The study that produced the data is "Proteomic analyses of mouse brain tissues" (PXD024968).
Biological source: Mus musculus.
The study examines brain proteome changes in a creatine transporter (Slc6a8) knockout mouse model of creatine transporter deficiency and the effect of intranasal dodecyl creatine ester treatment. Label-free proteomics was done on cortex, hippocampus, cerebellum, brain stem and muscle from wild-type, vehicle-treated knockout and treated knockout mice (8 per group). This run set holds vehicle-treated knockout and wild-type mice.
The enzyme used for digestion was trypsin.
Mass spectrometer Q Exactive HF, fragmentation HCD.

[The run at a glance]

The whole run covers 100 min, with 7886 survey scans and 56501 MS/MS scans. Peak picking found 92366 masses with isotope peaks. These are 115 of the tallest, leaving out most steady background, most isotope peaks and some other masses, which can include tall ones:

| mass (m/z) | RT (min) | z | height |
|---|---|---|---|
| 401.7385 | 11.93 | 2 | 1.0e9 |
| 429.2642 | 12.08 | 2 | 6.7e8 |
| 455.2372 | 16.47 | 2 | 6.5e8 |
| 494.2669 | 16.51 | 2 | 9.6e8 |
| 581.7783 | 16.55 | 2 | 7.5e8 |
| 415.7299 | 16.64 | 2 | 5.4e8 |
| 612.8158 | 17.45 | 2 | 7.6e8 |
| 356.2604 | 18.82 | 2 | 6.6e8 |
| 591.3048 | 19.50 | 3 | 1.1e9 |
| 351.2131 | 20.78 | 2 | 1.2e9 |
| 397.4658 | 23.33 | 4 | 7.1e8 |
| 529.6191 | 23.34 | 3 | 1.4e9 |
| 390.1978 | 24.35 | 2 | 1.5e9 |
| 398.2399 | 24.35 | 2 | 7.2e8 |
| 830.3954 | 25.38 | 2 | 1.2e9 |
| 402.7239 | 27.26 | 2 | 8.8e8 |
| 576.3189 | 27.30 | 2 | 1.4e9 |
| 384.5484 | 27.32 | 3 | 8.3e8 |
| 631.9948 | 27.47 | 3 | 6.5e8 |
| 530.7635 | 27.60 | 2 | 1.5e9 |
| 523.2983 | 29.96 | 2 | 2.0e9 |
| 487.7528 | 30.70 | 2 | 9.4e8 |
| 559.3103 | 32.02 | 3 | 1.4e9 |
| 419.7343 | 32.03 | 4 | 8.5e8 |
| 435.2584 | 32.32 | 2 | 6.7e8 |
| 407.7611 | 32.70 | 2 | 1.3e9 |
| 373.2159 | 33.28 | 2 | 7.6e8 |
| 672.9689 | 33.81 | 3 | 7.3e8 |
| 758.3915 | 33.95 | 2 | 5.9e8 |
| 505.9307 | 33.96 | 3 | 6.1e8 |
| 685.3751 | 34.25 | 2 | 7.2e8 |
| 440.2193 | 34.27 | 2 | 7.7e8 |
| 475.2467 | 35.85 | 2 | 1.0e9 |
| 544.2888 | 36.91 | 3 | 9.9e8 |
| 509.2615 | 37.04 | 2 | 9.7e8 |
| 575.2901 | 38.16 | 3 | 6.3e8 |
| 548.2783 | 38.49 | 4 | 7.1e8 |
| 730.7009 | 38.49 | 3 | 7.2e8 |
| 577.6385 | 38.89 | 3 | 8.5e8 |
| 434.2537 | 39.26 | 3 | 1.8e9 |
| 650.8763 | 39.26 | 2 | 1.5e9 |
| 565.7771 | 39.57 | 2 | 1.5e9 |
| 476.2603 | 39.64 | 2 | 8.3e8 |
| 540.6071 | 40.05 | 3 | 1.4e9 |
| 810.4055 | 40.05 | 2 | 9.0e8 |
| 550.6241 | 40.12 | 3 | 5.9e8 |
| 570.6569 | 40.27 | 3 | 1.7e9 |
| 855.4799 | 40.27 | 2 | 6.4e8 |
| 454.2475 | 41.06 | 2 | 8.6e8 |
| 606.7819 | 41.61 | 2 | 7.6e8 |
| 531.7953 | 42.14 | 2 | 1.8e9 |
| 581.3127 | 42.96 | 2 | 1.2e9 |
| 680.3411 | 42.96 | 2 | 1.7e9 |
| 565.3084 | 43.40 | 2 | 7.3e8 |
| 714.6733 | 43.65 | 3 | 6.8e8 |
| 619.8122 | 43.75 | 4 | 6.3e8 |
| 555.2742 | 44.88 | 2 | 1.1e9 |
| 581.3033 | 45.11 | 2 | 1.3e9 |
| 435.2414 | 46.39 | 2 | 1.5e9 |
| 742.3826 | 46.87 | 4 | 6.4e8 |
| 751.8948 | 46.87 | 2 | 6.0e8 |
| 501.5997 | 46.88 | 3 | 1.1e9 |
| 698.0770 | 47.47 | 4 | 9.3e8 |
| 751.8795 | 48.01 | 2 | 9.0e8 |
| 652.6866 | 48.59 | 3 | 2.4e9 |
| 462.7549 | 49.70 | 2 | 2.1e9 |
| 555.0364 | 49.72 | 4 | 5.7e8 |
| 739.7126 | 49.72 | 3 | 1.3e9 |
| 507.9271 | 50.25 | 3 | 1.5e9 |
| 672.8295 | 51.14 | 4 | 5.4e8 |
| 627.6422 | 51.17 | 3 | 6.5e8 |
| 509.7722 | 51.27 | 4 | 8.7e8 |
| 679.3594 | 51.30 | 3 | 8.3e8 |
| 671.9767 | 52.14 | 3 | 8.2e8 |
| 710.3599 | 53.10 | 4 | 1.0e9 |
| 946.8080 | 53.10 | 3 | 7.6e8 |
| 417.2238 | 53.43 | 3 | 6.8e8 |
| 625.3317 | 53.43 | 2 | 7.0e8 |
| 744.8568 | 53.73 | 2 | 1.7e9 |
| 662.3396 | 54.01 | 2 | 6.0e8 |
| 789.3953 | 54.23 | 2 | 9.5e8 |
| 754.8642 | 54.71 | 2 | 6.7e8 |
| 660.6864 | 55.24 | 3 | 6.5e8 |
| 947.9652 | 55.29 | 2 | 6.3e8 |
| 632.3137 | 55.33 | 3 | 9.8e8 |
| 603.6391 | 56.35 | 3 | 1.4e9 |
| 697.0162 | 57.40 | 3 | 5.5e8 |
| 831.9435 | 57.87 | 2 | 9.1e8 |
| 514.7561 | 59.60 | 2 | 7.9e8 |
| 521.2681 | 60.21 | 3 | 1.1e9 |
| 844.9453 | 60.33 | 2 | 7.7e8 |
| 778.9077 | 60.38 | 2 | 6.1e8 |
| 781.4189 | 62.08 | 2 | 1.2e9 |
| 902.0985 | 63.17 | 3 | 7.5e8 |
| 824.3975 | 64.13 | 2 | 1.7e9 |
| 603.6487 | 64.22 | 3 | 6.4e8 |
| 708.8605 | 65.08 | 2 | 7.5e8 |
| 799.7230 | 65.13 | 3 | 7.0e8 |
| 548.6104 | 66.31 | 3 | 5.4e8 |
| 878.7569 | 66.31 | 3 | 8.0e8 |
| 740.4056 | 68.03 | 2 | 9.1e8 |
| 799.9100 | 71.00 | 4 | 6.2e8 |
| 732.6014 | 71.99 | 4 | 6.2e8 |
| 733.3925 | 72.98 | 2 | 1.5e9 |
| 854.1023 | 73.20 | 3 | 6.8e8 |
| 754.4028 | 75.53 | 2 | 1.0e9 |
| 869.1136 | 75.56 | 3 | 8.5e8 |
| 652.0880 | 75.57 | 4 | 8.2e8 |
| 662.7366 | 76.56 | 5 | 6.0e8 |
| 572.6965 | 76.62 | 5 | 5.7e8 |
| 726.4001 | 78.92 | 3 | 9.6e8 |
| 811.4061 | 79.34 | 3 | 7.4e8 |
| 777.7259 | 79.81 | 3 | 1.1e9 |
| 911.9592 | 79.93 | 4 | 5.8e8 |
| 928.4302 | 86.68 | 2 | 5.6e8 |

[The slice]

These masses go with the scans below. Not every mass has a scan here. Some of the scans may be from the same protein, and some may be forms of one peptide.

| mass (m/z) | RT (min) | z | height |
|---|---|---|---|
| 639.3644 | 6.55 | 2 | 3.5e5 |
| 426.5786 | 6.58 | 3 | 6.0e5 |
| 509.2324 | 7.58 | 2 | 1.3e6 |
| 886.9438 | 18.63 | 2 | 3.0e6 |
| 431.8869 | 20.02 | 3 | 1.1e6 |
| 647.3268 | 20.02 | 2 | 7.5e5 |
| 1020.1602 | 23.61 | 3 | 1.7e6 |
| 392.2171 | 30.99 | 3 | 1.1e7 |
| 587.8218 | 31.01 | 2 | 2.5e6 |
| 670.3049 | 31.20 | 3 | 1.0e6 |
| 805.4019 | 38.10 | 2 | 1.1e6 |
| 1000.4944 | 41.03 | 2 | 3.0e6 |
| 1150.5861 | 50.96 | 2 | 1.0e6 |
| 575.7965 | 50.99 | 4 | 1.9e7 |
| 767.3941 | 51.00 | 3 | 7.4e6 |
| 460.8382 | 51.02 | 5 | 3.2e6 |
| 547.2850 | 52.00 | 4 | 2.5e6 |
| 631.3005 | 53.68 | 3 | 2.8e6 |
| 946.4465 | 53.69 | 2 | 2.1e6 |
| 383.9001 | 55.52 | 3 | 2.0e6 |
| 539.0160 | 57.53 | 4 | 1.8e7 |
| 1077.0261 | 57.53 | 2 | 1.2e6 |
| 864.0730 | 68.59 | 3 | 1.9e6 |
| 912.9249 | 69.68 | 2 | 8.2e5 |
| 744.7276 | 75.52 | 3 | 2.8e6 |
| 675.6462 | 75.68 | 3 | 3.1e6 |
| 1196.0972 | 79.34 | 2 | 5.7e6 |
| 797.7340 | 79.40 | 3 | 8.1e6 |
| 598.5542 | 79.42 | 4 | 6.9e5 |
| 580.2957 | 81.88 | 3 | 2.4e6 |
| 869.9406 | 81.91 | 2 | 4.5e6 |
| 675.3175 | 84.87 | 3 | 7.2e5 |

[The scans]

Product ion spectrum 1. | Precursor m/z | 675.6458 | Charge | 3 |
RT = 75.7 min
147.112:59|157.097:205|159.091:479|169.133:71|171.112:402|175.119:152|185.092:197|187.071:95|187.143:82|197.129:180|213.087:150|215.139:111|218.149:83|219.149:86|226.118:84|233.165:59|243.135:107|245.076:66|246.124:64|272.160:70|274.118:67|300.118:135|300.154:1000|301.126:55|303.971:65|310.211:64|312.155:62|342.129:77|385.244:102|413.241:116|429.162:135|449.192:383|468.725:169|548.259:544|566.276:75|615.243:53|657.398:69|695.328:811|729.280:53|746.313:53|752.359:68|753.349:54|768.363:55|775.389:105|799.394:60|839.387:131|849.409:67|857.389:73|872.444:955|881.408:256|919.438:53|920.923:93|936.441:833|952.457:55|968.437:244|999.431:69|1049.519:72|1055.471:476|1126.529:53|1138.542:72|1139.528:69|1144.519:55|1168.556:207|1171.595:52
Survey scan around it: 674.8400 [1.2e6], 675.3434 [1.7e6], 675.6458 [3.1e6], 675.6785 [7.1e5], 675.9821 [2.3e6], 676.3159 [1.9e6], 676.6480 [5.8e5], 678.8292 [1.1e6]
Putative peptide: SPDEWNKLSSWFVC(+57.02)NR
Probability correct: 0.99
Other candidates: nothing close
Protein: AMP deaminase 1 (Ampd1, Q3V1D3)
Fragment ions:
m/z 157.097: a2
m/z 159.091: Imm-W
m/z 175.119: y1
m/z 185.092: b2
m/z 213.087: PD internal
m/z 245.076: DE internal
m/z 246.124: SW-CO internal
m/z 274.118: SW internal
m/z 300.118: b3
m/z 342.129: PDE internal
m/z 429.162: b4
m/z 449.192: y3
m/z 548.259: y4
m/z 615.243: b5
m/z 695.328: y5
m/z 729.280: b6
m/z 881.408: y6
m/z 920.923: y14^2+
m/z 952.457: b8-H2O
m/z 968.437: y7
m/z 1055.471: y8
m/z 1144.519: b10
m/z 1168.556: y9
Likely also present: LGELPSWIM(+15.99)MR, charge 2, m/z 674.84; its peaks: b2 171.112, b3 300.154, b4 413.241, y4 566.276, y5 752.359, y6 839.387, y7 936.441, y8 1049.519

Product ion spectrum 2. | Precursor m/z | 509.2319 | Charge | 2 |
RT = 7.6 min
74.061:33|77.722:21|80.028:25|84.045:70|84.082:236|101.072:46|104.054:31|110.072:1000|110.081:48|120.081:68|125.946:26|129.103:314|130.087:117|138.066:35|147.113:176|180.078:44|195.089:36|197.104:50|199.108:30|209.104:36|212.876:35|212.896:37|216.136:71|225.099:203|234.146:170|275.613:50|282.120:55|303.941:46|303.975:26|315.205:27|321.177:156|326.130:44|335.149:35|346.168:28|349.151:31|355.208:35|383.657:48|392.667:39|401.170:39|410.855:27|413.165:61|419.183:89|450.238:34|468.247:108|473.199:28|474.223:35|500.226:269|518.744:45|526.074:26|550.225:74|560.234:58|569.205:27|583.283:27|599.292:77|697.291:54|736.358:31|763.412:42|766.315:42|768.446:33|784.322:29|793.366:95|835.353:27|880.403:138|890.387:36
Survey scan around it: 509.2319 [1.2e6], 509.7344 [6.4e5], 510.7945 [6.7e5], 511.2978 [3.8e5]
Putative peptide: HSGHMFSSK
Probability correct: 0.99
Other candidates: nothing close
Protein: AMP deaminase 1 (Ampd1, Q3V1D3)
Fragment ions:
m/z 84.082: Imm-K-NH3
m/z 104.054: Imm-M
m/z 110.072: Imm-H
m/z 120.081: Imm-F
m/z 129.103: y1-H2O
m/z 130.087: y1-NH3
m/z 147.113: y1
m/z 195.089: GH internal
m/z 197.104: a2
m/z 216.136: y2-H2O
m/z 225.099: b2
m/z 234.146: y2
m/z 275.613: b5^2+
m/z 282.120: b3
m/z 321.177: y3
m/z 326.130: GHM internal
m/z 349.151: b6^2+
m/z 383.657: b7-H2O^2+
m/z 392.667: b7^2+
m/z 401.170: b4-H2O
m/z 413.165: SGHM internal
m/z 419.183: b4
m/z 450.238: y4-H2O
m/z 468.247: y4
m/z 473.199: GHMF internal
m/z 500.226: precursor-H2O^2+
m/z 550.225: b5
m/z 599.292: y5
m/z 697.291: b6
m/z 736.358: y6
m/z 766.315: b7-H2O
m/z 784.322: b7
m/z 793.366: y7
m/z 880.403: y8

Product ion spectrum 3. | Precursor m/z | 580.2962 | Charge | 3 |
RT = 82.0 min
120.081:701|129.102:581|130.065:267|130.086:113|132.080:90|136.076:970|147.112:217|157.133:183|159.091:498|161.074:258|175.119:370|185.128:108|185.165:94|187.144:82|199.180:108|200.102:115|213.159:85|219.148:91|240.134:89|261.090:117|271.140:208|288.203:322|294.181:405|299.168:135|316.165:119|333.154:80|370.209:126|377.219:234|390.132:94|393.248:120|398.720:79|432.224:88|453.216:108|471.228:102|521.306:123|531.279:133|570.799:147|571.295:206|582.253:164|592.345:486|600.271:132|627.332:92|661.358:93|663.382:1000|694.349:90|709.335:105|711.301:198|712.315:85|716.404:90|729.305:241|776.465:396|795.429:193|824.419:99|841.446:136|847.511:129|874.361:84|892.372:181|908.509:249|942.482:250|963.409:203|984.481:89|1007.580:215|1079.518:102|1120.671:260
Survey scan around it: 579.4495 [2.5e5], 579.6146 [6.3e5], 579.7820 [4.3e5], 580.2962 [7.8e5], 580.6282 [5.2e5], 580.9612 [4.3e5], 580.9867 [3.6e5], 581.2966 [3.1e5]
Putative peptide: EPLMEEYAIAAQVFK
Probability correct: 0.99
Other candidates: nothing close
Protein: AMP deaminase 1 (Ampd1, Q3V1D3)
Fragment ions:
m/z 120.081: Imm-F
m/z 129.102: y1-H2O
m/z 130.086: y1-NH3
m/z 136.076: Imm-Y
m/z 147.112: y1
m/z 157.133: AI-CO internal
m/z 185.128: AI internal
m/z 200.102: AQ internal
m/z 261.090: ME internal
m/z 271.140: AAQ internal
m/z 294.181: y2
m/z 299.168: AQV internal
m/z 370.209: AAQV internal
m/z 390.132: MEE internal
m/z 393.248: y3
m/z 453.216: b4-H2O
m/z 471.228: b4
m/z 521.306: y4
m/z 582.253: b5-H2O
m/z 592.345: y5
m/z 600.271: b5
m/z 663.382: y6
m/z 711.301: b6-H2O
m/z 729.305: b6
m/z 776.465: y7
m/z 847.511: y8
m/z 874.361: b7-H2O
m/z 892.372: b7
m/z 963.409: b8

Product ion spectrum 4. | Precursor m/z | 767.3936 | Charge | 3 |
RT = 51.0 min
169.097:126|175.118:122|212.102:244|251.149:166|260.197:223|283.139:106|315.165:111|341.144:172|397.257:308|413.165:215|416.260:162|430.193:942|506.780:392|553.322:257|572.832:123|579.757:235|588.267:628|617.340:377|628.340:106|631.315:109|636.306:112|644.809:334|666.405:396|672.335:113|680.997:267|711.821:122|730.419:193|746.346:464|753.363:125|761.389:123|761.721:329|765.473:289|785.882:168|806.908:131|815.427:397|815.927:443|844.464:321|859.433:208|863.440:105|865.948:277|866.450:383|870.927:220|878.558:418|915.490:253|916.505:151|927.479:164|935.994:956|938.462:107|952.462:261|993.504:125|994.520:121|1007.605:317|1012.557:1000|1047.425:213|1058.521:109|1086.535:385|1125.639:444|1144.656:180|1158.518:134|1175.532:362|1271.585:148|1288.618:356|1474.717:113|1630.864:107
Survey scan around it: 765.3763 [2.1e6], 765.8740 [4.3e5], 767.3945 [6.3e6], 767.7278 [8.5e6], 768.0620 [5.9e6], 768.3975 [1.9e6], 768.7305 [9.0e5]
Putative peptide: KGEDPFRTEDLPANLGYHLK
Probability correct: 0.99
Other candidates: nothing close
Protein: AMP deaminase 1 (Ampd1, Q3V1D3)
Fragment ions:
m/z 169.097: b2-NH3
m/z 251.149: HL internal
m/z 260.197: y2
m/z 283.139: PAN internal
m/z 315.165: b3
m/z 397.257: y3
m/z 413.165: b4-NH3
m/z 430.193: b4
m/z 506.780: y9^2+
m/z 579.757: b10-NH3^2+
m/z 588.267: b10^2+
m/z 617.340: y5
m/z 631.315: PFRTE internal
m/z 636.306: b11-NH3^2+
m/z 644.809: b11^2+
m/z 730.419: y6
m/z 746.346: PFRTED internal
m/z 761.389: precursor-H2O^3+
m/z 761.721: precursor-NH3^3+
m/z 785.882: b14^2+
m/z 844.464: y7
m/z 870.927: b16^2+
m/z 915.490: y8
m/z 927.479: y16-NH3^2+
m/z 935.994: y16^2+
m/z 952.462: b17^2+
m/z 993.504: y17^2+
m/z 1012.557: y9
m/z 1086.535: y19^2+
m/z 1125.639: y10
m/z 1158.518: b10-NH3
m/z 1175.532: b10
m/z 1271.585: b11-NH3
m/z 1288.618: b11

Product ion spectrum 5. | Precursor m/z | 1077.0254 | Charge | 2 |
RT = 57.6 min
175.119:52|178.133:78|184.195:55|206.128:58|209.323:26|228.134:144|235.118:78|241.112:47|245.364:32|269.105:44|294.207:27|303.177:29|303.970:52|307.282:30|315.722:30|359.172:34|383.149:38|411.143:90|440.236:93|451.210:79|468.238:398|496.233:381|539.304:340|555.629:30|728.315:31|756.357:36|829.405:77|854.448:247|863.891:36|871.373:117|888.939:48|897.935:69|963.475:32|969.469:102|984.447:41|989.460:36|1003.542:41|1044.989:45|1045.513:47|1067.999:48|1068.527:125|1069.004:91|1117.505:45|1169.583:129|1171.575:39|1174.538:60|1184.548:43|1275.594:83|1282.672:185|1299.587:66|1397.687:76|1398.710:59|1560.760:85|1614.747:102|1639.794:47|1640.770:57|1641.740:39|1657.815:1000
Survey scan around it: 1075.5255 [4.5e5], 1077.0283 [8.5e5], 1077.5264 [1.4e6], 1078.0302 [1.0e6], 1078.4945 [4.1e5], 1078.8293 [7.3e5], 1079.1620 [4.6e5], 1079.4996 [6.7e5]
Putative peptide: LNMHPYDLTVDSLDVHAGR
Probability correct: 0.99
Other candidates: nothing close
Protein: AMP deaminase 1 (Ampd1, Q3V1D3)
Fragment ions:
m/z 175.119: y1
m/z 228.134: b2
m/z 235.118: HP internal
m/z 241.112: MH-CO internal
m/z 269.105: MH internal
m/z 303.177: y3
m/z 359.172: b3
m/z 383.149: NMH internal
m/z 440.236: y4
m/z 468.238: a4
m/z 496.233: b4
m/z 539.304: y5
m/z 756.357: b6
m/z 829.405: y15^2+
m/z 854.448: y8
m/z 871.373: b7
m/z 888.939: y16-H2O^2+
m/z 897.935: y16^2+
m/z 963.475: y17^2+
m/z 969.469: y9
m/z 984.447: b8
m/z 1068.527: y10
m/z 1169.583: y11
m/z 1282.672: y12
m/z 1299.587: b11
m/z 1397.687: y13
m/z 1560.760: y14
m/z 1614.747: b14
m/z 1639.794: y15-H2O
m/z 1640.770: y15-NH3
m/z 1657.815: y15

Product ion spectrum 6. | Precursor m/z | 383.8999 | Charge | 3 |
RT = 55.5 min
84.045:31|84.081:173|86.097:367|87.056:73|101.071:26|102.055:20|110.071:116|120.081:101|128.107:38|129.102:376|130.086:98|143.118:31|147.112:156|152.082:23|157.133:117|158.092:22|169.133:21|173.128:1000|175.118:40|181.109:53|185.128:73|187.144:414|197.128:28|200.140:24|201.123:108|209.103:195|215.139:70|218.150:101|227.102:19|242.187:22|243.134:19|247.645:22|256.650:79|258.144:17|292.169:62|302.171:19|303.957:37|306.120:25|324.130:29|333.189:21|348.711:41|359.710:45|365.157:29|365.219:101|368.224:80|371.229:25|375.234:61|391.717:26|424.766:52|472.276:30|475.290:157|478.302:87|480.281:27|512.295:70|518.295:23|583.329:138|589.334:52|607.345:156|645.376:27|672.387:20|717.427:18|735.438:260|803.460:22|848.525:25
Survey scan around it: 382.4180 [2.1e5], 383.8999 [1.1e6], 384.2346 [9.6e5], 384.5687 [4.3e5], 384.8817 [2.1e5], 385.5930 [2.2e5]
Putative peptide: SLTLKELFAK
Probability correct: 0.99
Other candidates: nothing close
Protein: AMP deaminase 1 (Ampd1, Q3V1D3)
Fragment ions:
m/z 84.045: Imm-E-H2O
m/z 84.081: Imm-K-NH3
m/z 86.097: Imm-L/I
m/z 102.055: Imm-E
m/z 120.081: Imm-F
m/z 129.102: y1-H2O
m/z 130.086: y1-NH3
m/z 147.112: y1
m/z 173.128: a2
m/z 187.144: LT-CO internal
m/z 197.128: LT-H2O internal
m/z 200.140: y2-H2O
m/z 201.123: b2
m/z 215.139: LT internal
m/z 218.150: y2
m/z 242.187: LK internal
m/z 243.134: EL internal
m/z 258.144: KE internal
m/z 302.171: b3
m/z 359.710: y6-NH3^2+
m/z 365.219: y3
m/z 368.224: y6^2+
m/z 371.229: LKE internal
m/z 424.766: y7^2+
m/z 472.276: TLKE internal
m/z 475.290: y8^2+
m/z 478.302: y4
m/z 518.295: KELF internal
m/z 589.334: y5-H2O
m/z 607.345: y5
m/z 672.387: b6
m/z 717.427: y6-H2O
m/z 735.438: y6
m/z 848.525: y7

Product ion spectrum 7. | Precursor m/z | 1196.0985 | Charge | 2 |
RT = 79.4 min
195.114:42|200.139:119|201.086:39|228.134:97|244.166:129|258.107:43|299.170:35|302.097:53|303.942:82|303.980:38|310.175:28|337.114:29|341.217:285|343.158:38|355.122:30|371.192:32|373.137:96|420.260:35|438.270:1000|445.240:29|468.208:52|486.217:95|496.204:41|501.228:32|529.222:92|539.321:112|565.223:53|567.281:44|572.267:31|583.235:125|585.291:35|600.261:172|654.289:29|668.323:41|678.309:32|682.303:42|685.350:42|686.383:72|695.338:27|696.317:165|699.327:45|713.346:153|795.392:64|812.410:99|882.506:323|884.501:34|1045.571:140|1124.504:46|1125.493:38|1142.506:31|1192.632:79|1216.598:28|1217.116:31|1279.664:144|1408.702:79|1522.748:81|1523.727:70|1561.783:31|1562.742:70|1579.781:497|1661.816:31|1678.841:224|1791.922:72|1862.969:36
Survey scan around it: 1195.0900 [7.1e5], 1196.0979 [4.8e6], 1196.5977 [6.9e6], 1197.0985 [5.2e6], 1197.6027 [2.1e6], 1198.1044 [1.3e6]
Putative peptide: NIDGEALVGNESFYPVFTPPPK
Probability correct: 0.99
Other candidates: nothing close
Protein: AMP deaminase 1 (Ampd1, Q3V1D3)
Fragment ions:
m/z 195.114: PP internal
m/z 200.139: a2
m/z 201.086: EA internal
m/z 228.134: b2
m/z 244.166: y2
m/z 258.107: GEA internal
m/z 302.097: DGE internal
m/z 341.217: y3
m/z 343.158: b3
m/z 371.192: GEAL internal
m/z 373.137: DGEA internal
m/z 420.260: y4-H2O
m/z 438.270: y4
m/z 501.228: a5
m/z 529.222: b5
m/z 539.321: y5
m/z 572.267: a6
m/z 583.235: b6-NH3
m/z 600.261: b6
m/z 685.350: a7
m/z 686.383: y6
m/z 695.338: b7-H2O
m/z 696.317: b7-NH3
m/z 713.346: b7
m/z 795.392: b8-NH3
m/z 812.410: b8
m/z 882.506: y8
m/z 1045.571: y9
m/z 1192.632: y10
m/z 1279.664: y11
m/z 1408.702: y12
m/z 1522.748: y13
m/z 1561.783: y14-H2O
m/z 1562.742: y14-NH3
m/z 1579.781: y14
m/z 1661.816: y15-NH3
m/z 1678.841: y15
m/z 1791.922: y16
m/z 1862.969: y17

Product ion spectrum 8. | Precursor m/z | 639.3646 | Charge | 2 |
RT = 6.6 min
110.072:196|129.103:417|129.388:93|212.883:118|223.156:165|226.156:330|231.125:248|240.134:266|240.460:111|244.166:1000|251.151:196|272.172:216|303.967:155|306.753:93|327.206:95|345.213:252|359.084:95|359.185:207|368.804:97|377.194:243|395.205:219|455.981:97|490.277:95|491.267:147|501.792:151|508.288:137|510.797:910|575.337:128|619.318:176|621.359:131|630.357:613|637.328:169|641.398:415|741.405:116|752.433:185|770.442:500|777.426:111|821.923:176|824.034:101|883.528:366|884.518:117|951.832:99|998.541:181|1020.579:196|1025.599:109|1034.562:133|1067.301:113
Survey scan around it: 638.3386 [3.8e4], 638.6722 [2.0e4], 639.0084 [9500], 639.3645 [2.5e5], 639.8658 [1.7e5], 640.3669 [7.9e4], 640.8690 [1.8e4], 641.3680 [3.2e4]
Putative peptide: EKHIEPAKTPK
Probability correct: 0.99
Other candidates: nothing close
Protein: Triadin (Trdn, E9Q9K5)
Fragment ions:
m/z 110.072: Imm-H
m/z 129.103: y1-H2O
m/z 223.156: HI-CO internal
m/z 226.156: y2-H2O
m/z 240.134: b2-H2O
m/z 244.166: y2
m/z 251.151: HI internal
m/z 327.206: y3-H2O
m/z 345.213: y3
m/z 359.185: b6-NH3^2+
m/z 377.194: b3-H2O
m/z 395.205: b3
m/z 490.277: b4-H2O
m/z 491.267: b4-NH3
m/z 501.792: y9-H2O^2+
m/z 508.288: b4
m/z 510.797: y9^2+
m/z 619.318: b5-H2O
m/z 630.357: precursor-H2O^2+
m/z 637.328: b5
m/z 641.398: y6
m/z 752.433: y7-H2O
m/z 770.442: y7
m/z 883.528: y8
m/z 1020.579: y9
m/z 1034.562: b9

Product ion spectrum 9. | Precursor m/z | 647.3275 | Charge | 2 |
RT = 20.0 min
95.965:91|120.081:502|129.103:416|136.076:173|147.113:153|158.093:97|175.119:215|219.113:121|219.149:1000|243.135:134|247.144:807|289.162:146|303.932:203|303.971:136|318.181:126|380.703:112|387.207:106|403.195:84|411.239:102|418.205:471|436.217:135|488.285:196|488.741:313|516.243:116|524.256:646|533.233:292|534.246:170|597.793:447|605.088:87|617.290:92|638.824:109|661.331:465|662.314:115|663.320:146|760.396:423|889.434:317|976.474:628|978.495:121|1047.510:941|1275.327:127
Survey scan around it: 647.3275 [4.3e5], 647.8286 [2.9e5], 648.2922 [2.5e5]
Putative peptide: VFASEVKDEGGR
Probability correct: 0.99
Other candidates: nothing close
Protein: AMP deaminase 1 (Ampd1, Q3V1D3)
Fragment ions:
m/z 120.081: Imm-F
m/z 158.093: y1-NH3
m/z 175.119: y1
m/z 219.113: FA internal
m/z 219.149: a2
m/z 247.144: b2
m/z 289.162: y3
m/z 318.181: b3
m/z 380.703: y7^2+
m/z 387.207: b4-H2O
m/z 418.205: y4
m/z 436.217: y8-H2O^2+
m/z 488.741: y9^2+
m/z 516.243: b5-H2O
m/z 524.256: y10^2+
m/z 533.233: y5
m/z 597.793: y11^2+
m/z 661.331: y6
m/z 760.396: y7
m/z 889.434: y8
m/z 976.474: y9
m/z 1047.510: y10

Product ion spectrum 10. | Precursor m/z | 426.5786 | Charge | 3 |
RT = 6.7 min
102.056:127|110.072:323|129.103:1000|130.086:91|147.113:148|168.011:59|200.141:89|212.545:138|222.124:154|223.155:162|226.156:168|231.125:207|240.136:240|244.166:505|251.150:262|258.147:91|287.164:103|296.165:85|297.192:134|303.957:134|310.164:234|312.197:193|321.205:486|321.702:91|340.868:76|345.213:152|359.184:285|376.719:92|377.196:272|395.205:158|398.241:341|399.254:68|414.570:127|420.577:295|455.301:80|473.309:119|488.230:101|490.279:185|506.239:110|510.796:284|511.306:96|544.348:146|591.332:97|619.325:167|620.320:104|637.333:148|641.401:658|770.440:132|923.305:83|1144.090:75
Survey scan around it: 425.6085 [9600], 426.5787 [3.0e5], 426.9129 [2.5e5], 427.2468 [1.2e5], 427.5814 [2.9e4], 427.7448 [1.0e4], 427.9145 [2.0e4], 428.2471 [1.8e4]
Same neutral mass as scan 8, at another charge and at about the same time. Recurring here: that scan's b3, b5, y2, y3, y6, y7 and y9^2+.
Putative peptide: EKHIEPAKTPK
Probability correct: 0.99
Other candidates: nothing close
Protein: Triadin (Trdn, E9Q9K5)
Fragment ions:
m/z 102.056: a1
m/z 110.072: Imm-H
m/z 129.103: y1-H2O
m/z 130.086: y1-NH3
m/z 147.113: y1
m/z 200.141: AK internal
m/z 223.155: HI-CO internal
m/z 226.156: y2-H2O
m/z 240.136: b2-H2O
m/z 244.166: y2
m/z 251.150: HI internal
m/z 258.147: b2
m/z 297.192: PAK internal
m/z 310.164: b5-H2O^2+
m/z 312.197: y6-H2O^2+
m/z 321.205: y6^2+
m/z 340.868: y9^3+
m/z 345.213: y3
m/z 359.184: b6-NH3^2+
m/z 376.719: y7-H2O^2+
m/z 377.196: b3-H2O
m/z 395.205: b3
m/z 398.241: PAKT internal
m/z 420.577: precursor-H2O^3+
m/z 455.301: y4-H2O
m/z 473.309: y4
m/z 490.279: b4-H2O
m/z 510.796: y9^2+
m/z 544.348: y5
m/z 619.325: b5-H2O
m/z 637.333: b5
m/z 641.401: y6
m/z 770.440: y7

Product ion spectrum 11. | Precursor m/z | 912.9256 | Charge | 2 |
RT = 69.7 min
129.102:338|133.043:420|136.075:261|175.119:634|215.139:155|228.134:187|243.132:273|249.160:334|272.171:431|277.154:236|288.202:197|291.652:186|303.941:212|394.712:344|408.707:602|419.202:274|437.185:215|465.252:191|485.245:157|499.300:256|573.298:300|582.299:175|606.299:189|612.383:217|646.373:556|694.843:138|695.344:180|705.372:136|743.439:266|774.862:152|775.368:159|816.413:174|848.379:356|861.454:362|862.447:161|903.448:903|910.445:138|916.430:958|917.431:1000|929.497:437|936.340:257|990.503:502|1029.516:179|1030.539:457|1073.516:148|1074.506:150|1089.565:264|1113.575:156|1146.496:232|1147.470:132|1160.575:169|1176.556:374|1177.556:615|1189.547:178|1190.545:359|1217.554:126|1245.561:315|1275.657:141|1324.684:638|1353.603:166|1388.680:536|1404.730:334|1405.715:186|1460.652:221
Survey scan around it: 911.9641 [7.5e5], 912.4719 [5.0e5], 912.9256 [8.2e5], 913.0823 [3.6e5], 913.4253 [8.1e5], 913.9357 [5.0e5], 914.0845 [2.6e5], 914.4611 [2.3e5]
Putative peptide: IYC(+57.02)PNM(+15.99)TWMIQVPR
Probability correct: 0.90
Other candidates: nothing close
Protein: AMP deaminase 1 (Ampd1, Q3V1D3)
Fragment ions:
m/z 133.043: Imm-C(cam)
m/z 136.075: Imm-Y
m/z 175.119: y1
m/z 249.160: a2
m/z 272.171: y2
m/z 277.154: b2
m/z 437.185: b3
m/z 465.252: y7^2+
m/z 499.300: y4
m/z 612.383: y5
m/z 694.843: y11^2+
m/z 695.344: y11^2+ isotope
m/z 774.862: y12^2+
m/z 775.368: y12^2+ isotope
m/z 929.497: y7
m/z 1030.539: y8
m/z 1324.684: y11-CH4SO
m/z 1388.680: y11
Likely also present: RQEAPPHIFSISDNAYQFMLTDR, charge 3, m/z 912.78; its peaks: b4 485.245, b5 582.299, b7 816.413, y7 910.445, y12 1460.652

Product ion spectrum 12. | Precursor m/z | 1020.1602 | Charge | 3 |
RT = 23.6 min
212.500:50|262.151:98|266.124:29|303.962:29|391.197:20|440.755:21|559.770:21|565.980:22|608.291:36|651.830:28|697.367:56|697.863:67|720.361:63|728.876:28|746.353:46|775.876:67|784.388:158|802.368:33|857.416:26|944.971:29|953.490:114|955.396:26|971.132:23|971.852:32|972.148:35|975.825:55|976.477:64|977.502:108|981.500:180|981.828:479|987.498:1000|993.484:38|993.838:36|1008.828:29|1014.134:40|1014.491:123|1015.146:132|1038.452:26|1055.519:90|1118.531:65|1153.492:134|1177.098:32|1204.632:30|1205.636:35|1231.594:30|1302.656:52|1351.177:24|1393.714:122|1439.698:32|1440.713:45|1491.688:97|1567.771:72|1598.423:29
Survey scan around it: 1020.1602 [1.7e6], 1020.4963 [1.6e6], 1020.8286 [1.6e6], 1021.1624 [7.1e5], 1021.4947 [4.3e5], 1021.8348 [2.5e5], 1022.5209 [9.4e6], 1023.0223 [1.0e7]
Putative peptide: none found

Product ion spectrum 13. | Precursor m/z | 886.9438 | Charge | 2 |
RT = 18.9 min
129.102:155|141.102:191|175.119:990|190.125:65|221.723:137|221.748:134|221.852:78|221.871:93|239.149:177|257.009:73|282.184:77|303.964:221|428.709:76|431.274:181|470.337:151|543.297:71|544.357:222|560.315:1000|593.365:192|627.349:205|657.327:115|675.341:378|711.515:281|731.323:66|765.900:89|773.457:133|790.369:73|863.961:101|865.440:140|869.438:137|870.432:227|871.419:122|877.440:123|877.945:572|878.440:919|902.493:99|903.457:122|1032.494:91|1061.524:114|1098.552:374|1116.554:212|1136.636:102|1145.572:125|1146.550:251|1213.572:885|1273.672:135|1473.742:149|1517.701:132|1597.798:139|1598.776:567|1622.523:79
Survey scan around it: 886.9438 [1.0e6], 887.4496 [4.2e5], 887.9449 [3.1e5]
Putative peptide: NEKLQWAIDEEELR
Probability correct: 0.40
Other candidates: VRELENEVENEQKR picked at isotope +1, probability 0.15
Different peptides fit this precursor.
Protein: PH and SEC7 domain-containing protein 1 (Psd, Q5DTT2), if the peptide is right
Fragment ions under the best match:
m/z 175.119: y1
m/z 657.327: y5-H2O
m/z 675.341: y5
m/z 790.369: y6
m/z 870.432: b7
m/z 877.945: precursor-H2O^2+
m/z 878.440: precursor-NH3^2+
m/z 903.457: y7
m/z 1098.552: b9
m/z 1598.776: b13

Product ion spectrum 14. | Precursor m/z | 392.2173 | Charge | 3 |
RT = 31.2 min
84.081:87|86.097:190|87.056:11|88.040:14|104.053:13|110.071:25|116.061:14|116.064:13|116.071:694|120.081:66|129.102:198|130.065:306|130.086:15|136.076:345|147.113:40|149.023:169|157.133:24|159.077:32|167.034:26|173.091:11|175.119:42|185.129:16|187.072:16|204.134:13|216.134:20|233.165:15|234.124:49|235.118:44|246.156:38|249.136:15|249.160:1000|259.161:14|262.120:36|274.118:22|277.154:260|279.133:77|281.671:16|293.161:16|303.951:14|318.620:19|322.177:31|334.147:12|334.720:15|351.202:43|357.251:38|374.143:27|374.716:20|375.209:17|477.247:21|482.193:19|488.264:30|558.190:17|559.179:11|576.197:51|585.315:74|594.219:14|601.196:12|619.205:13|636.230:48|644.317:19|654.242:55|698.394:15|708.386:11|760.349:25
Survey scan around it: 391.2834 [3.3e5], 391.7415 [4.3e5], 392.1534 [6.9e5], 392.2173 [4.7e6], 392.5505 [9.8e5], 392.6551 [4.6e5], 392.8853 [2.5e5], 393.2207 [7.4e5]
Putative peptide: SKNFLPHFGK
Probability correct: 0.90
Other candidates: nothing close
Protein: AMP deaminase 1 (Ampd1, Q3V1D3)
Fragment ions:
m/z 84.081: Imm-K-NH3
m/z 86.097: Imm-L/I
m/z 87.056: Imm-N
m/z 110.071: Imm-H
m/z 120.081: Imm-F
m/z 129.102: y1-H2O
m/z 130.086: y1-NH3
m/z 147.113: y1
m/z 204.134: y2
m/z 216.134: b2
m/z 293.161: y5^2+
m/z 351.202: y3
m/z 477.247: b4
m/z 488.264: y4
m/z 585.315: y5
m/z 698.394: y6

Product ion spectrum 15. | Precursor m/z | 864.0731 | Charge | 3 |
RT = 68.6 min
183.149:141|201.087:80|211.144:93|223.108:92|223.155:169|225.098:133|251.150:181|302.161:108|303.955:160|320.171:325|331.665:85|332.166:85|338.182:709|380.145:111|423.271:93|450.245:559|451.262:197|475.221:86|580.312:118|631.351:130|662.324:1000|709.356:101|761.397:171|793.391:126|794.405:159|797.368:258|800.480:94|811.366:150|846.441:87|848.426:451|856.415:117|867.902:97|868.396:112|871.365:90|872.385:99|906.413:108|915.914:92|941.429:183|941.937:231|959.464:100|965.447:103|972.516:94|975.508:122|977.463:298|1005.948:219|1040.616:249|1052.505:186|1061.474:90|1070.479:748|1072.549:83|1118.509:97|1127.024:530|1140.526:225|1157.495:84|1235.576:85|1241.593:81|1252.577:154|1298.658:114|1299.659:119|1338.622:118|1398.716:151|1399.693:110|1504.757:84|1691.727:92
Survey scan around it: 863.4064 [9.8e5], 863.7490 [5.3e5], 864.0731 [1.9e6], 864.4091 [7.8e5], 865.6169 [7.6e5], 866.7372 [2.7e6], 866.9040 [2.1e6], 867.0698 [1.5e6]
Putative peptide: unidentified

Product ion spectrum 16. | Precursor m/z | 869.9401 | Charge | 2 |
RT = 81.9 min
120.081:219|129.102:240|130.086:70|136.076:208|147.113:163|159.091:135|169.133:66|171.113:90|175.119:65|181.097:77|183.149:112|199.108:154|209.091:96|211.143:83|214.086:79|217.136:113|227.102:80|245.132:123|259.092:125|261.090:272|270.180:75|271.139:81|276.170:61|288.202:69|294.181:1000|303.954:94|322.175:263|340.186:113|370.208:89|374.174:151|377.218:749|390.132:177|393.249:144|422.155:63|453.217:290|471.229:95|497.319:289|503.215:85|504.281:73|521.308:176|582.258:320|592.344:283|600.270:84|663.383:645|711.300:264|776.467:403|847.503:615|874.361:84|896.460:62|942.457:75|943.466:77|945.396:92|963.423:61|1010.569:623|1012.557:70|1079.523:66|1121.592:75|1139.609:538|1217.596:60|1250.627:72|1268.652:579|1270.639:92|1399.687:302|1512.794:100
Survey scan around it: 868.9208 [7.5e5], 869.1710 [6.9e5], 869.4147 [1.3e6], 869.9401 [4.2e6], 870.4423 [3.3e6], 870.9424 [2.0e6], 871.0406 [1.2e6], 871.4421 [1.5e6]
The same neutral mass as scan 3, in a different charge state and at about the same time. The peaks in common include that scan's y1, y2, y3, y4, y5, y6, y7 and y8.
Putative peptide: EPLMEEYAIAAQVFK
Probability correct: 0.99
Other candidates: nothing close
Protein: AMP deaminase 1 (Ampd1, Q3V1D3)
Fragment ions:
m/z 120.081: Imm-F
m/z 129.102: y1-H2O
m/z 130.086: y1-NH3
m/z 136.076: Imm-Y
m/z 147.113: y1
m/z 183.149: PL-CO internal
m/z 199.108: a2
m/z 209.091: b2-H2O
m/z 211.143: PL internal
m/z 217.136: LM-CO internal
m/z 227.102: b2
m/z 245.132: LM internal
m/z 259.092: EE internal
m/z 261.090: ME internal
m/z 271.139: AAQ internal
m/z 276.170: y2-H2O
m/z 294.181: y2
m/z 322.175: b3-H2O
m/z 340.186: b3
m/z 370.208: AAQV internal
m/z 374.174: LME internal
m/z 390.132: MEE internal
m/z 393.249: y3
m/z 422.155: EEY internal
m/z 453.217: b4-H2O
m/z 471.229: b4
m/z 503.215: LMEE internal
m/z 504.281: y4-NH3
m/z 521.308: y4
m/z 582.258: b5-H2O
m/z 592.344: y5
m/z 600.270: b5
m/z 663.383: y6
m/z 711.300: b6-H2O
m/z 776.467: y7
m/z 847.503: y8
m/z 874.361: b7-H2O
m/z 945.396: b8-H2O
m/z 1010.569: y9
m/z 1121.592: y10-H2O
m/z 1139.609: y10
m/z 1268.652: y11
m/z 1399.687: y12

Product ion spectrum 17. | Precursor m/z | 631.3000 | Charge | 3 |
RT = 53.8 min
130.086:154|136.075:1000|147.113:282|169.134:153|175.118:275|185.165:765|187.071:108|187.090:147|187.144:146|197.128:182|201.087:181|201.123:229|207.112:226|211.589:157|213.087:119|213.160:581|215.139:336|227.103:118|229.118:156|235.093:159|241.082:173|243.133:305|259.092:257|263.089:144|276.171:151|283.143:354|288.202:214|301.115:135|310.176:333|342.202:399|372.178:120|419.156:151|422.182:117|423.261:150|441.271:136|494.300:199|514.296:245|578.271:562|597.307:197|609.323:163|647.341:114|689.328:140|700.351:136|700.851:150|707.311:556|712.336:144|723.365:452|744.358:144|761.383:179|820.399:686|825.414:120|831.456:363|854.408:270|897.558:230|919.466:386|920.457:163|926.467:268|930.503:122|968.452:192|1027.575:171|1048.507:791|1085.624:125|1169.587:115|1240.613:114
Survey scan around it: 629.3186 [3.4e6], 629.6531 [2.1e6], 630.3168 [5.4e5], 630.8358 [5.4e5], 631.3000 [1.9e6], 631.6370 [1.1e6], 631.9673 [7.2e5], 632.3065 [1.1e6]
Putative peptide: FYDPEAGSVTLDGHDLR
Probability correct: 0.98
Other candidates: nothing close
Protein: Mitochondrial potassium channel ATP-binding subunit (Abcb8, Q9CXJ4)
Fragment ions:
m/z 136.075: Imm-Y
m/z 175.118: y1
m/z 283.143: a2
m/z 288.202: y2
m/z 597.307: y5
m/z 712.336: y6
m/z 825.414: y7
m/z 926.467: y8
m/z 1169.587: y11
m/z 1240.613: y12
Likely also present: FKLEENYNMNDALYK, charge 3, m/z 631.30; its peaks: y1 147.113, b2 276.171, y2 310.176, y3 423.261, y5 609.323, b5 647.341, y6 723.365, b6 761.383, y7 854.408, y8 968.452

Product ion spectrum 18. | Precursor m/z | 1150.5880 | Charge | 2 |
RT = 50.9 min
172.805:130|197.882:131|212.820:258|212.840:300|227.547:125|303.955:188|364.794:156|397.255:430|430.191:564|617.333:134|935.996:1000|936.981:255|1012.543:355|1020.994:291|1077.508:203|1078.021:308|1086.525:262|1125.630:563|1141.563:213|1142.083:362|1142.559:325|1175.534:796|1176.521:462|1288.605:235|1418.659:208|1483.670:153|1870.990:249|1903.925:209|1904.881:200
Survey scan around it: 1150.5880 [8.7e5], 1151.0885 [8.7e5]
The same neutral mass as scan 4, in a different charge state and at about the same time. Recurring here: scan 4's b10, b11, y3, y5, y9, y10, y16^2+ and y19^2+.
Putative peptide: KGEDPFRTEDLPANLGYHLK
Probability correct: 0.90
Other candidates: nothing close
Protein: AMP deaminase 1 (Ampd1, Q3V1D3)
Fragment ions:
m/z 397.255: y3
m/z 430.191: b4
m/z 617.333: y5
m/z 935.996: y16^2+
m/z 1012.543: y9
m/z 1020.994: b18^2+
m/z 1078.021: y19-NH3^2+
m/z 1086.525: y19^2+
m/z 1125.630: y10
m/z 1141.563: precursor-H2O^2+
m/z 1142.083: precursor-NH3^2+
m/z 1175.534: b10
m/z 1288.605: b11
m/z 1870.990: y16
m/z 1903.925: b17

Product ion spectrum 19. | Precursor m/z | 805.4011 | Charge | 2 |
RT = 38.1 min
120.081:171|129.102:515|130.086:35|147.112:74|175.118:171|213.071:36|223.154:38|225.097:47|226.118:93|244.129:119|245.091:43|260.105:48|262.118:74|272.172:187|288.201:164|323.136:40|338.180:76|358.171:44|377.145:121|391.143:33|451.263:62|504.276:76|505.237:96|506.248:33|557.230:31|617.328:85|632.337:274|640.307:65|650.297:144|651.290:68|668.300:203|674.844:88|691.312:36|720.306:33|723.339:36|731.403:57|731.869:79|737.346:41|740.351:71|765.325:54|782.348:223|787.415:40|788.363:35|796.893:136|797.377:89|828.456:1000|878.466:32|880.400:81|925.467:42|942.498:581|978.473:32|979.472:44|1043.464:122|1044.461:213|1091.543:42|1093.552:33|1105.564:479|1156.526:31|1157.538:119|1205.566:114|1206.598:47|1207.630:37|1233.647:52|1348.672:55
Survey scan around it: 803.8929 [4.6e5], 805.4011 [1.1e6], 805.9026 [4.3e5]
Putative peptide: FNDKYNPVGASELR
Probability correct: 0.99
Other candidates: nothing close
Protein: AMP deaminase 1 (Ampd1, Q3V1D3)
Fragment ions:
m/z 120.081: Imm-F
m/z 175.118: y1
m/z 244.129: DK internal
m/z 245.091: b2-NH3
m/z 262.118: b2
m/z 288.201: y2
m/z 358.171: NDK internal
m/z 377.145: b3
m/z 504.276: y4
m/z 505.237: b4
m/z 617.328: y11^2+
m/z 632.337: y6
m/z 640.307: a5
m/z 650.297: b5-H2O
m/z 651.290: b5-NH3
m/z 668.300: b5
m/z 674.844: y12^2+
m/z 731.403: y7
m/z 731.869: y13^2+
m/z 765.325: b6-NH3
m/z 782.348: b6
m/z 796.893: precursor-NH3^2+
m/z 828.456: y8
m/z 925.467: y9-NH3
m/z 942.498: y9
m/z 978.473: b8
m/z 1105.564: y10
m/z 1233.647: y11
m/z 1348.672: y12

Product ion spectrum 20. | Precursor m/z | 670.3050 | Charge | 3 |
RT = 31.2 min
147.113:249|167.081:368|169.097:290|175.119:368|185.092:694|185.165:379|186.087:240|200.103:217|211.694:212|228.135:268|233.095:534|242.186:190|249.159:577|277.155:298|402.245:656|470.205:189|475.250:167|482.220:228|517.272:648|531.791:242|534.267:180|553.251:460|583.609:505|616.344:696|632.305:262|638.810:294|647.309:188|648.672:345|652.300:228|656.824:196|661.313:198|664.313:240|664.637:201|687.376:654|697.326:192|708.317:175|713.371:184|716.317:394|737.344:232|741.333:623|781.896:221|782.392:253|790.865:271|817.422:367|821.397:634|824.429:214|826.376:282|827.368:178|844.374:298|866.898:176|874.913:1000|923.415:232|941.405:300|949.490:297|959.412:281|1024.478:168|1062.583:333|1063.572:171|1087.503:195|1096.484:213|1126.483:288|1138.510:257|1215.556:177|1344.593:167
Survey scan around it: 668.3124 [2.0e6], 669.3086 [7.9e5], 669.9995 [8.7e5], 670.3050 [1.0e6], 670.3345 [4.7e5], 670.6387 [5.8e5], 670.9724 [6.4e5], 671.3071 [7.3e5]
Putative peptide: EMPAVHEQKDQYAFC(+57.02)R
Probability correct: 0.99
Other candidates: nothing close
Protein: Triadin (Trdn, E9Q9K5)
Fragment ions:
m/z 175.119: y1
m/z 233.095: a2
m/z 482.220: y3
m/z 534.267: PAVHE internal
m/z 553.251: y4
m/z 583.609: y14^3+
m/z 647.309: b11^2+
m/z 664.313: precursor-H2O^3+
m/z 664.637: precursor-NH3^3+
m/z 716.317: y5
m/z 741.333: y11^2+
m/z 790.865: y12^2+
m/z 826.376: y13^2+
m/z 844.374: y6
m/z 874.913: y14^2+
m/z 941.405: y7-H2O
m/z 959.412: y7
m/z 1087.503: y8
m/z 1215.556: y9
m/z 1344.593: y10

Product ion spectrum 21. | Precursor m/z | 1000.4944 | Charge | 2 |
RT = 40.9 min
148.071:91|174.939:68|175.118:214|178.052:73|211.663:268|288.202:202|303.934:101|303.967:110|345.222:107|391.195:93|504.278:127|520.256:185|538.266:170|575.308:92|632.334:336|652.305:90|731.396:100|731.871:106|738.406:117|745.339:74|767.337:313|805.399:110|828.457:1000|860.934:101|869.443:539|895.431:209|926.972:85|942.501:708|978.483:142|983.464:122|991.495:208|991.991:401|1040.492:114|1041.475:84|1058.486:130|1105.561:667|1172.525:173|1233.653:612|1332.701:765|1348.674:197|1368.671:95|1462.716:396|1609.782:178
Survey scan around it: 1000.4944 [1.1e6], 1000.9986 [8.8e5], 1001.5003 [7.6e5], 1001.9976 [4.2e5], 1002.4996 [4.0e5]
Against scan 19, the neutral mass is about 390.19 Da heavier. Recurring here: scan 19's y6, y7, y8, y9, y10, y11, y12 and y13^2+. Shifted by that mass: that scan's b2 to 652.305 (b5 here), b3 to 767.337 (b6 here), b4 to 895.431 (b7 here), b5 to 1058.486 (b8 here), b6 to 1172.525 (b9 here).
Putative peptide: FDKFNDKYNPVGASELR
Probability correct: 0.99
Other candidates: nothing close
Protein: AMP deaminase 1 (Ampd1, Q3V1D3)
Fragment ions:
m/z 175.118: y1
m/z 288.202: y2
m/z 391.195: b3
m/z 504.278: y4
m/z 520.256: b4-H2O
m/z 538.266: b4
m/z 575.308: y5
m/z 632.334: y6
m/z 652.305: b5
m/z 731.396: y7
m/z 731.871: y13^2+
m/z 767.337: b6
m/z 805.399: y14^2+
m/z 828.457: y8
m/z 860.934: y15-NH3^2+
m/z 869.443: y15^2+
m/z 895.431: b7
m/z 926.972: y16^2+
m/z 942.501: y9
m/z 991.495: precursor-H2O^2+
m/z 991.991: precursor-NH3^2+
m/z 1040.492: b8-H2O
m/z 1041.475: b8-NH3
m/z 1058.486: b8
m/z 1105.561: y10
m/z 1172.525: b9
m/z 1233.653: y11
m/z 1348.674: y12
m/z 1368.671: b11
m/z 1462.716: y13
m/z 1609.782: y14

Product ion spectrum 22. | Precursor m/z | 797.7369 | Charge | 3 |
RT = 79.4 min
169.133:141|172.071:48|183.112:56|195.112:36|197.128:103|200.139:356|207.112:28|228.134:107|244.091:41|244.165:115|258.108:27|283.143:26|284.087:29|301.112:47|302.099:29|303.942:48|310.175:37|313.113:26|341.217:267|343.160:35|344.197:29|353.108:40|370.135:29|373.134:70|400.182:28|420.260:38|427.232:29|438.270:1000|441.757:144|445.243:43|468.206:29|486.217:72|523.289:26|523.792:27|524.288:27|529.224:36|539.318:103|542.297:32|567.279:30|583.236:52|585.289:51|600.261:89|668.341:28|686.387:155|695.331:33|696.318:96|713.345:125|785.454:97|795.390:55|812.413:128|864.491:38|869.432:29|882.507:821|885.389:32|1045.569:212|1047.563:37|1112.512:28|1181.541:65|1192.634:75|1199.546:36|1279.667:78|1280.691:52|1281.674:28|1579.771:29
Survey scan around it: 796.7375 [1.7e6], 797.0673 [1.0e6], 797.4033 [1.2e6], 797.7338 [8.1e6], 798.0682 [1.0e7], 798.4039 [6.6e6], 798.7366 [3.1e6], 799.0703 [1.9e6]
The same neutral mass as scan 7, at another charge and at about the same time. The peaks in common include that scan's y4, y5, y6, y8, y9, y10, y11 and y14.
Putative peptide: NIDGEALVGNESFYPVFTPPPK
Probability correct: 0.99
Other candidates: nothing close
Protein: AMP deaminase 1 (Ampd1, Q3V1D3)
Fragment ions:
m/z 169.133: PV-CO internal
m/z 172.071: GN internal
m/z 195.112: PP internal
m/z 197.128: PV internal
m/z 200.139: a2
m/z 228.134: b2
m/z 244.091: NE internal
m/z 244.165: y2
m/z 258.108: GEA internal
m/z 284.087: DGE-H2O internal
m/z 301.112: GNE internal
m/z 302.099: DGE internal
m/z 341.217: y3
m/z 343.160: b3
m/z 344.197: PVF internal
m/z 373.134: DGEA internal
m/z 400.182: b4
m/z 420.260: y4-H2O
m/z 438.270: y4
m/z 441.757: y8^2+
m/z 445.243: PVFT internal
m/z 523.289: y9^2+
m/z 523.792: y9^2+ isotope
m/z 529.224: b5
m/z 539.318: y5
m/z 542.297: PVFTP internal
m/z 583.236: b6-NH3
m/z 600.261: b6
m/z 686.387: y6
m/z 695.331: b7-H2O
m/z 696.318: b7-NH3
m/z 713.345: b7
m/z 785.454: y7
m/z 795.390: b8-NH3
m/z 812.413: b8
m/z 864.491: y8-H2O
m/z 869.432: b9
m/z 882.507: y8
m/z 1045.569: y9
m/z 1112.512: b11
m/z 1181.541: b12-H2O
m/z 1192.634: y10
m/z 1199.546: b12
m/z 1279.667: y11
m/z 1579.771: y14

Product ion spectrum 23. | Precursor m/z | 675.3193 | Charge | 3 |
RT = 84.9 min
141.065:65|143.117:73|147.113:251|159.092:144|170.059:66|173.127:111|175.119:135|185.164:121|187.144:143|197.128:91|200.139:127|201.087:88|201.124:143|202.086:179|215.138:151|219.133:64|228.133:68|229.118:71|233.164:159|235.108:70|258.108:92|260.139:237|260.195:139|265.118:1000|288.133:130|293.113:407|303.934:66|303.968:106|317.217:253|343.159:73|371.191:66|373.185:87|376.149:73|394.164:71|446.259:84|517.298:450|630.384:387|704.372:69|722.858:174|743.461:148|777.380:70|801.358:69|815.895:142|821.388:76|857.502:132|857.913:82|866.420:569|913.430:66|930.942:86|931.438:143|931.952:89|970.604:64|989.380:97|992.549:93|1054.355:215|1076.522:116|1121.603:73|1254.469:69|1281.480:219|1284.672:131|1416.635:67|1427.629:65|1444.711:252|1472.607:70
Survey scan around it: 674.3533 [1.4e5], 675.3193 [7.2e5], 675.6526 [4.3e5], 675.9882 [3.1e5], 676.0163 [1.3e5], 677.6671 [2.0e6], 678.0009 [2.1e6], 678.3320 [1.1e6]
Putative peptide: YETWC(+57.02)YELNLIAEGLK with a sodium ion in place of a proton (+21.982 Da) (unlocalised)
Probability correct: 0.90
Other candidates: nothing close
Protein: AMP deaminase 1 (Ampd1, Q3V1D3)
Fragment ions:
m/z 147.113: y1
m/z 159.092: Imm-W
m/z 200.139: LN-CO internal
m/z 201.087: AE internal
m/z 228.133: LN internal
m/z 258.108: AEG internal
m/z 260.139: TW-CO internal
m/z 260.195: y2
m/z 265.118: a2
m/z 288.133: TW internal
m/z 293.113: b2
m/z 317.217: y3
m/z 371.191: IAEG internal
m/z 376.149: b3-H2O
m/z 394.164: b3
m/z 446.259: y4
m/z 517.298: y5
m/z 630.384: y6
m/z 722.858: y12^2+
m/z 743.461: y7
m/z 815.895: y13^2+
m/z 857.502: y8
m/z 857.913: y14-NH3^2+
m/z 866.420: y14^2+
m/z 930.942: y15^2+
m/z 931.438: y15^2+ isotope
m/z 970.604: y9
m/z 1054.355: b7
m/z 1121.603: y10
m/z 1281.480: b9
m/z 1284.672: y11
m/z 1444.711: y12

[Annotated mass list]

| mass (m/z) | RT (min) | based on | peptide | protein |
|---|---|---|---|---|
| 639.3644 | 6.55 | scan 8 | EKHIEPAKTPK | Trdn |
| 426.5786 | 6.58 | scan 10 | EKHIEPAKTPK | Trdn |
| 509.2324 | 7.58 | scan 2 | HSGHMFSSK | Ampd1 |
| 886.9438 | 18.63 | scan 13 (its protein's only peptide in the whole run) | NEKLQWAIDEEELR (only a guess) | Psd, if the peptide is right (rests on one peptide) |
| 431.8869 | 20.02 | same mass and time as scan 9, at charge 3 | VFASEVKDEGGR | Ampd1 |
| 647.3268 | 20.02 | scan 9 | VFASEVKDEGGR | Ampd1 |
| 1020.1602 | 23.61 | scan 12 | unassigned | - |
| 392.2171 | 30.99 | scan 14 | SKNFLPHFGK | Ampd1 |
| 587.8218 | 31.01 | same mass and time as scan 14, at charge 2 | SKNFLPHFGK | Ampd1 |
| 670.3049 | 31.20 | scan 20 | EMPAVHEQKDQYAFC(+57.02)R | Trdn |
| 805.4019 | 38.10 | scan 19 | FNDKYNPVGASELR | Ampd1 |
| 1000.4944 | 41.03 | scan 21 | FDKFNDKYNPVGASELR | Ampd1 |
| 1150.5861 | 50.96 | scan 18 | KGEDPFRTEDLPANLGYHLK | Ampd1 |
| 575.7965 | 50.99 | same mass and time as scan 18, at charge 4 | KGEDPFRTEDLPANLGYHLK | Ampd1 |
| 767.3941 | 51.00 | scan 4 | KGEDPFRTEDLPANLGYHLK | Ampd1 |
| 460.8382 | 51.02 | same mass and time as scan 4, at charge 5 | KGEDPFRTEDLPANLGYHLK | Ampd1 |
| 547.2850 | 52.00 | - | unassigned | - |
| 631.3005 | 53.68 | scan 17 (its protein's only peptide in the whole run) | FYDPEAGSVTLDGHDLR | Abcb8 (rests on one peptide) |
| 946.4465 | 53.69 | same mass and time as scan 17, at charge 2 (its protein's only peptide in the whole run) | FYDPEAGSVTLDGHDLR | Abcb8 (rests on one peptide) |
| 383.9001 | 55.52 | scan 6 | SLTLKELFAK | Ampd1 |
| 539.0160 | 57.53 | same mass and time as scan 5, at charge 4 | LNMHPYDLTVDSLDVHAGR | Ampd1 |
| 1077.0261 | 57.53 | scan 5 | LNMHPYDLTVDSLDVHAGR | Ampd1 |
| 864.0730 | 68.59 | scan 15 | unassigned | - |
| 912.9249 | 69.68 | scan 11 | IYC(+57.02)PNM(+15.99)TWMIQVPR | Ampd1 |
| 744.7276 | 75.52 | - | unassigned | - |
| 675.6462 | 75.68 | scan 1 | SPDEWNKLSSWFVC(+57.02)NR | Ampd1 |
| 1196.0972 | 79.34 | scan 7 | NIDGEALVGNESFYPVFTPPPK | Ampd1 |
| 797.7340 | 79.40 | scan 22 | NIDGEALVGNESFYPVFTPPPK | Ampd1 |
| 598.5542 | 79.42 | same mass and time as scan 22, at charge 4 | NIDGEALVGNESFYPVFTPPPK | Ampd1 |
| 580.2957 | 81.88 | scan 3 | EPLMEEYAIAAQVFK | Ampd1 |
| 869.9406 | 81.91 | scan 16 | EPLMEEYAIAAQVFK | Ampd1 |
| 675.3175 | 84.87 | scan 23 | YETWC(+57.02)YELNLIAEGLK with a sodium ion in place of a proton (+21.982 Da) (unlocalised) | Ampd1 |

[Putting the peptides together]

- Scans 1, 2, 3, 4, 5, 6, 7, 9, 11, 14, 16, 18, 19, 21, 22 and 23: 13 peptides of AMP deaminase 1 (Ampd1, Q3V1D3). These scans cover residues 24-35, 166-207, 336-364, 370-386, 430-459, 466-475, 516-524, 657-671 and 727-742 of its 745 residues.
- Scans 8, 10 and 20: 2 peptides of Triadin (Trdn, E9Q9K5). These scans cover residues 254-269 and 395-405 of its 693 residues.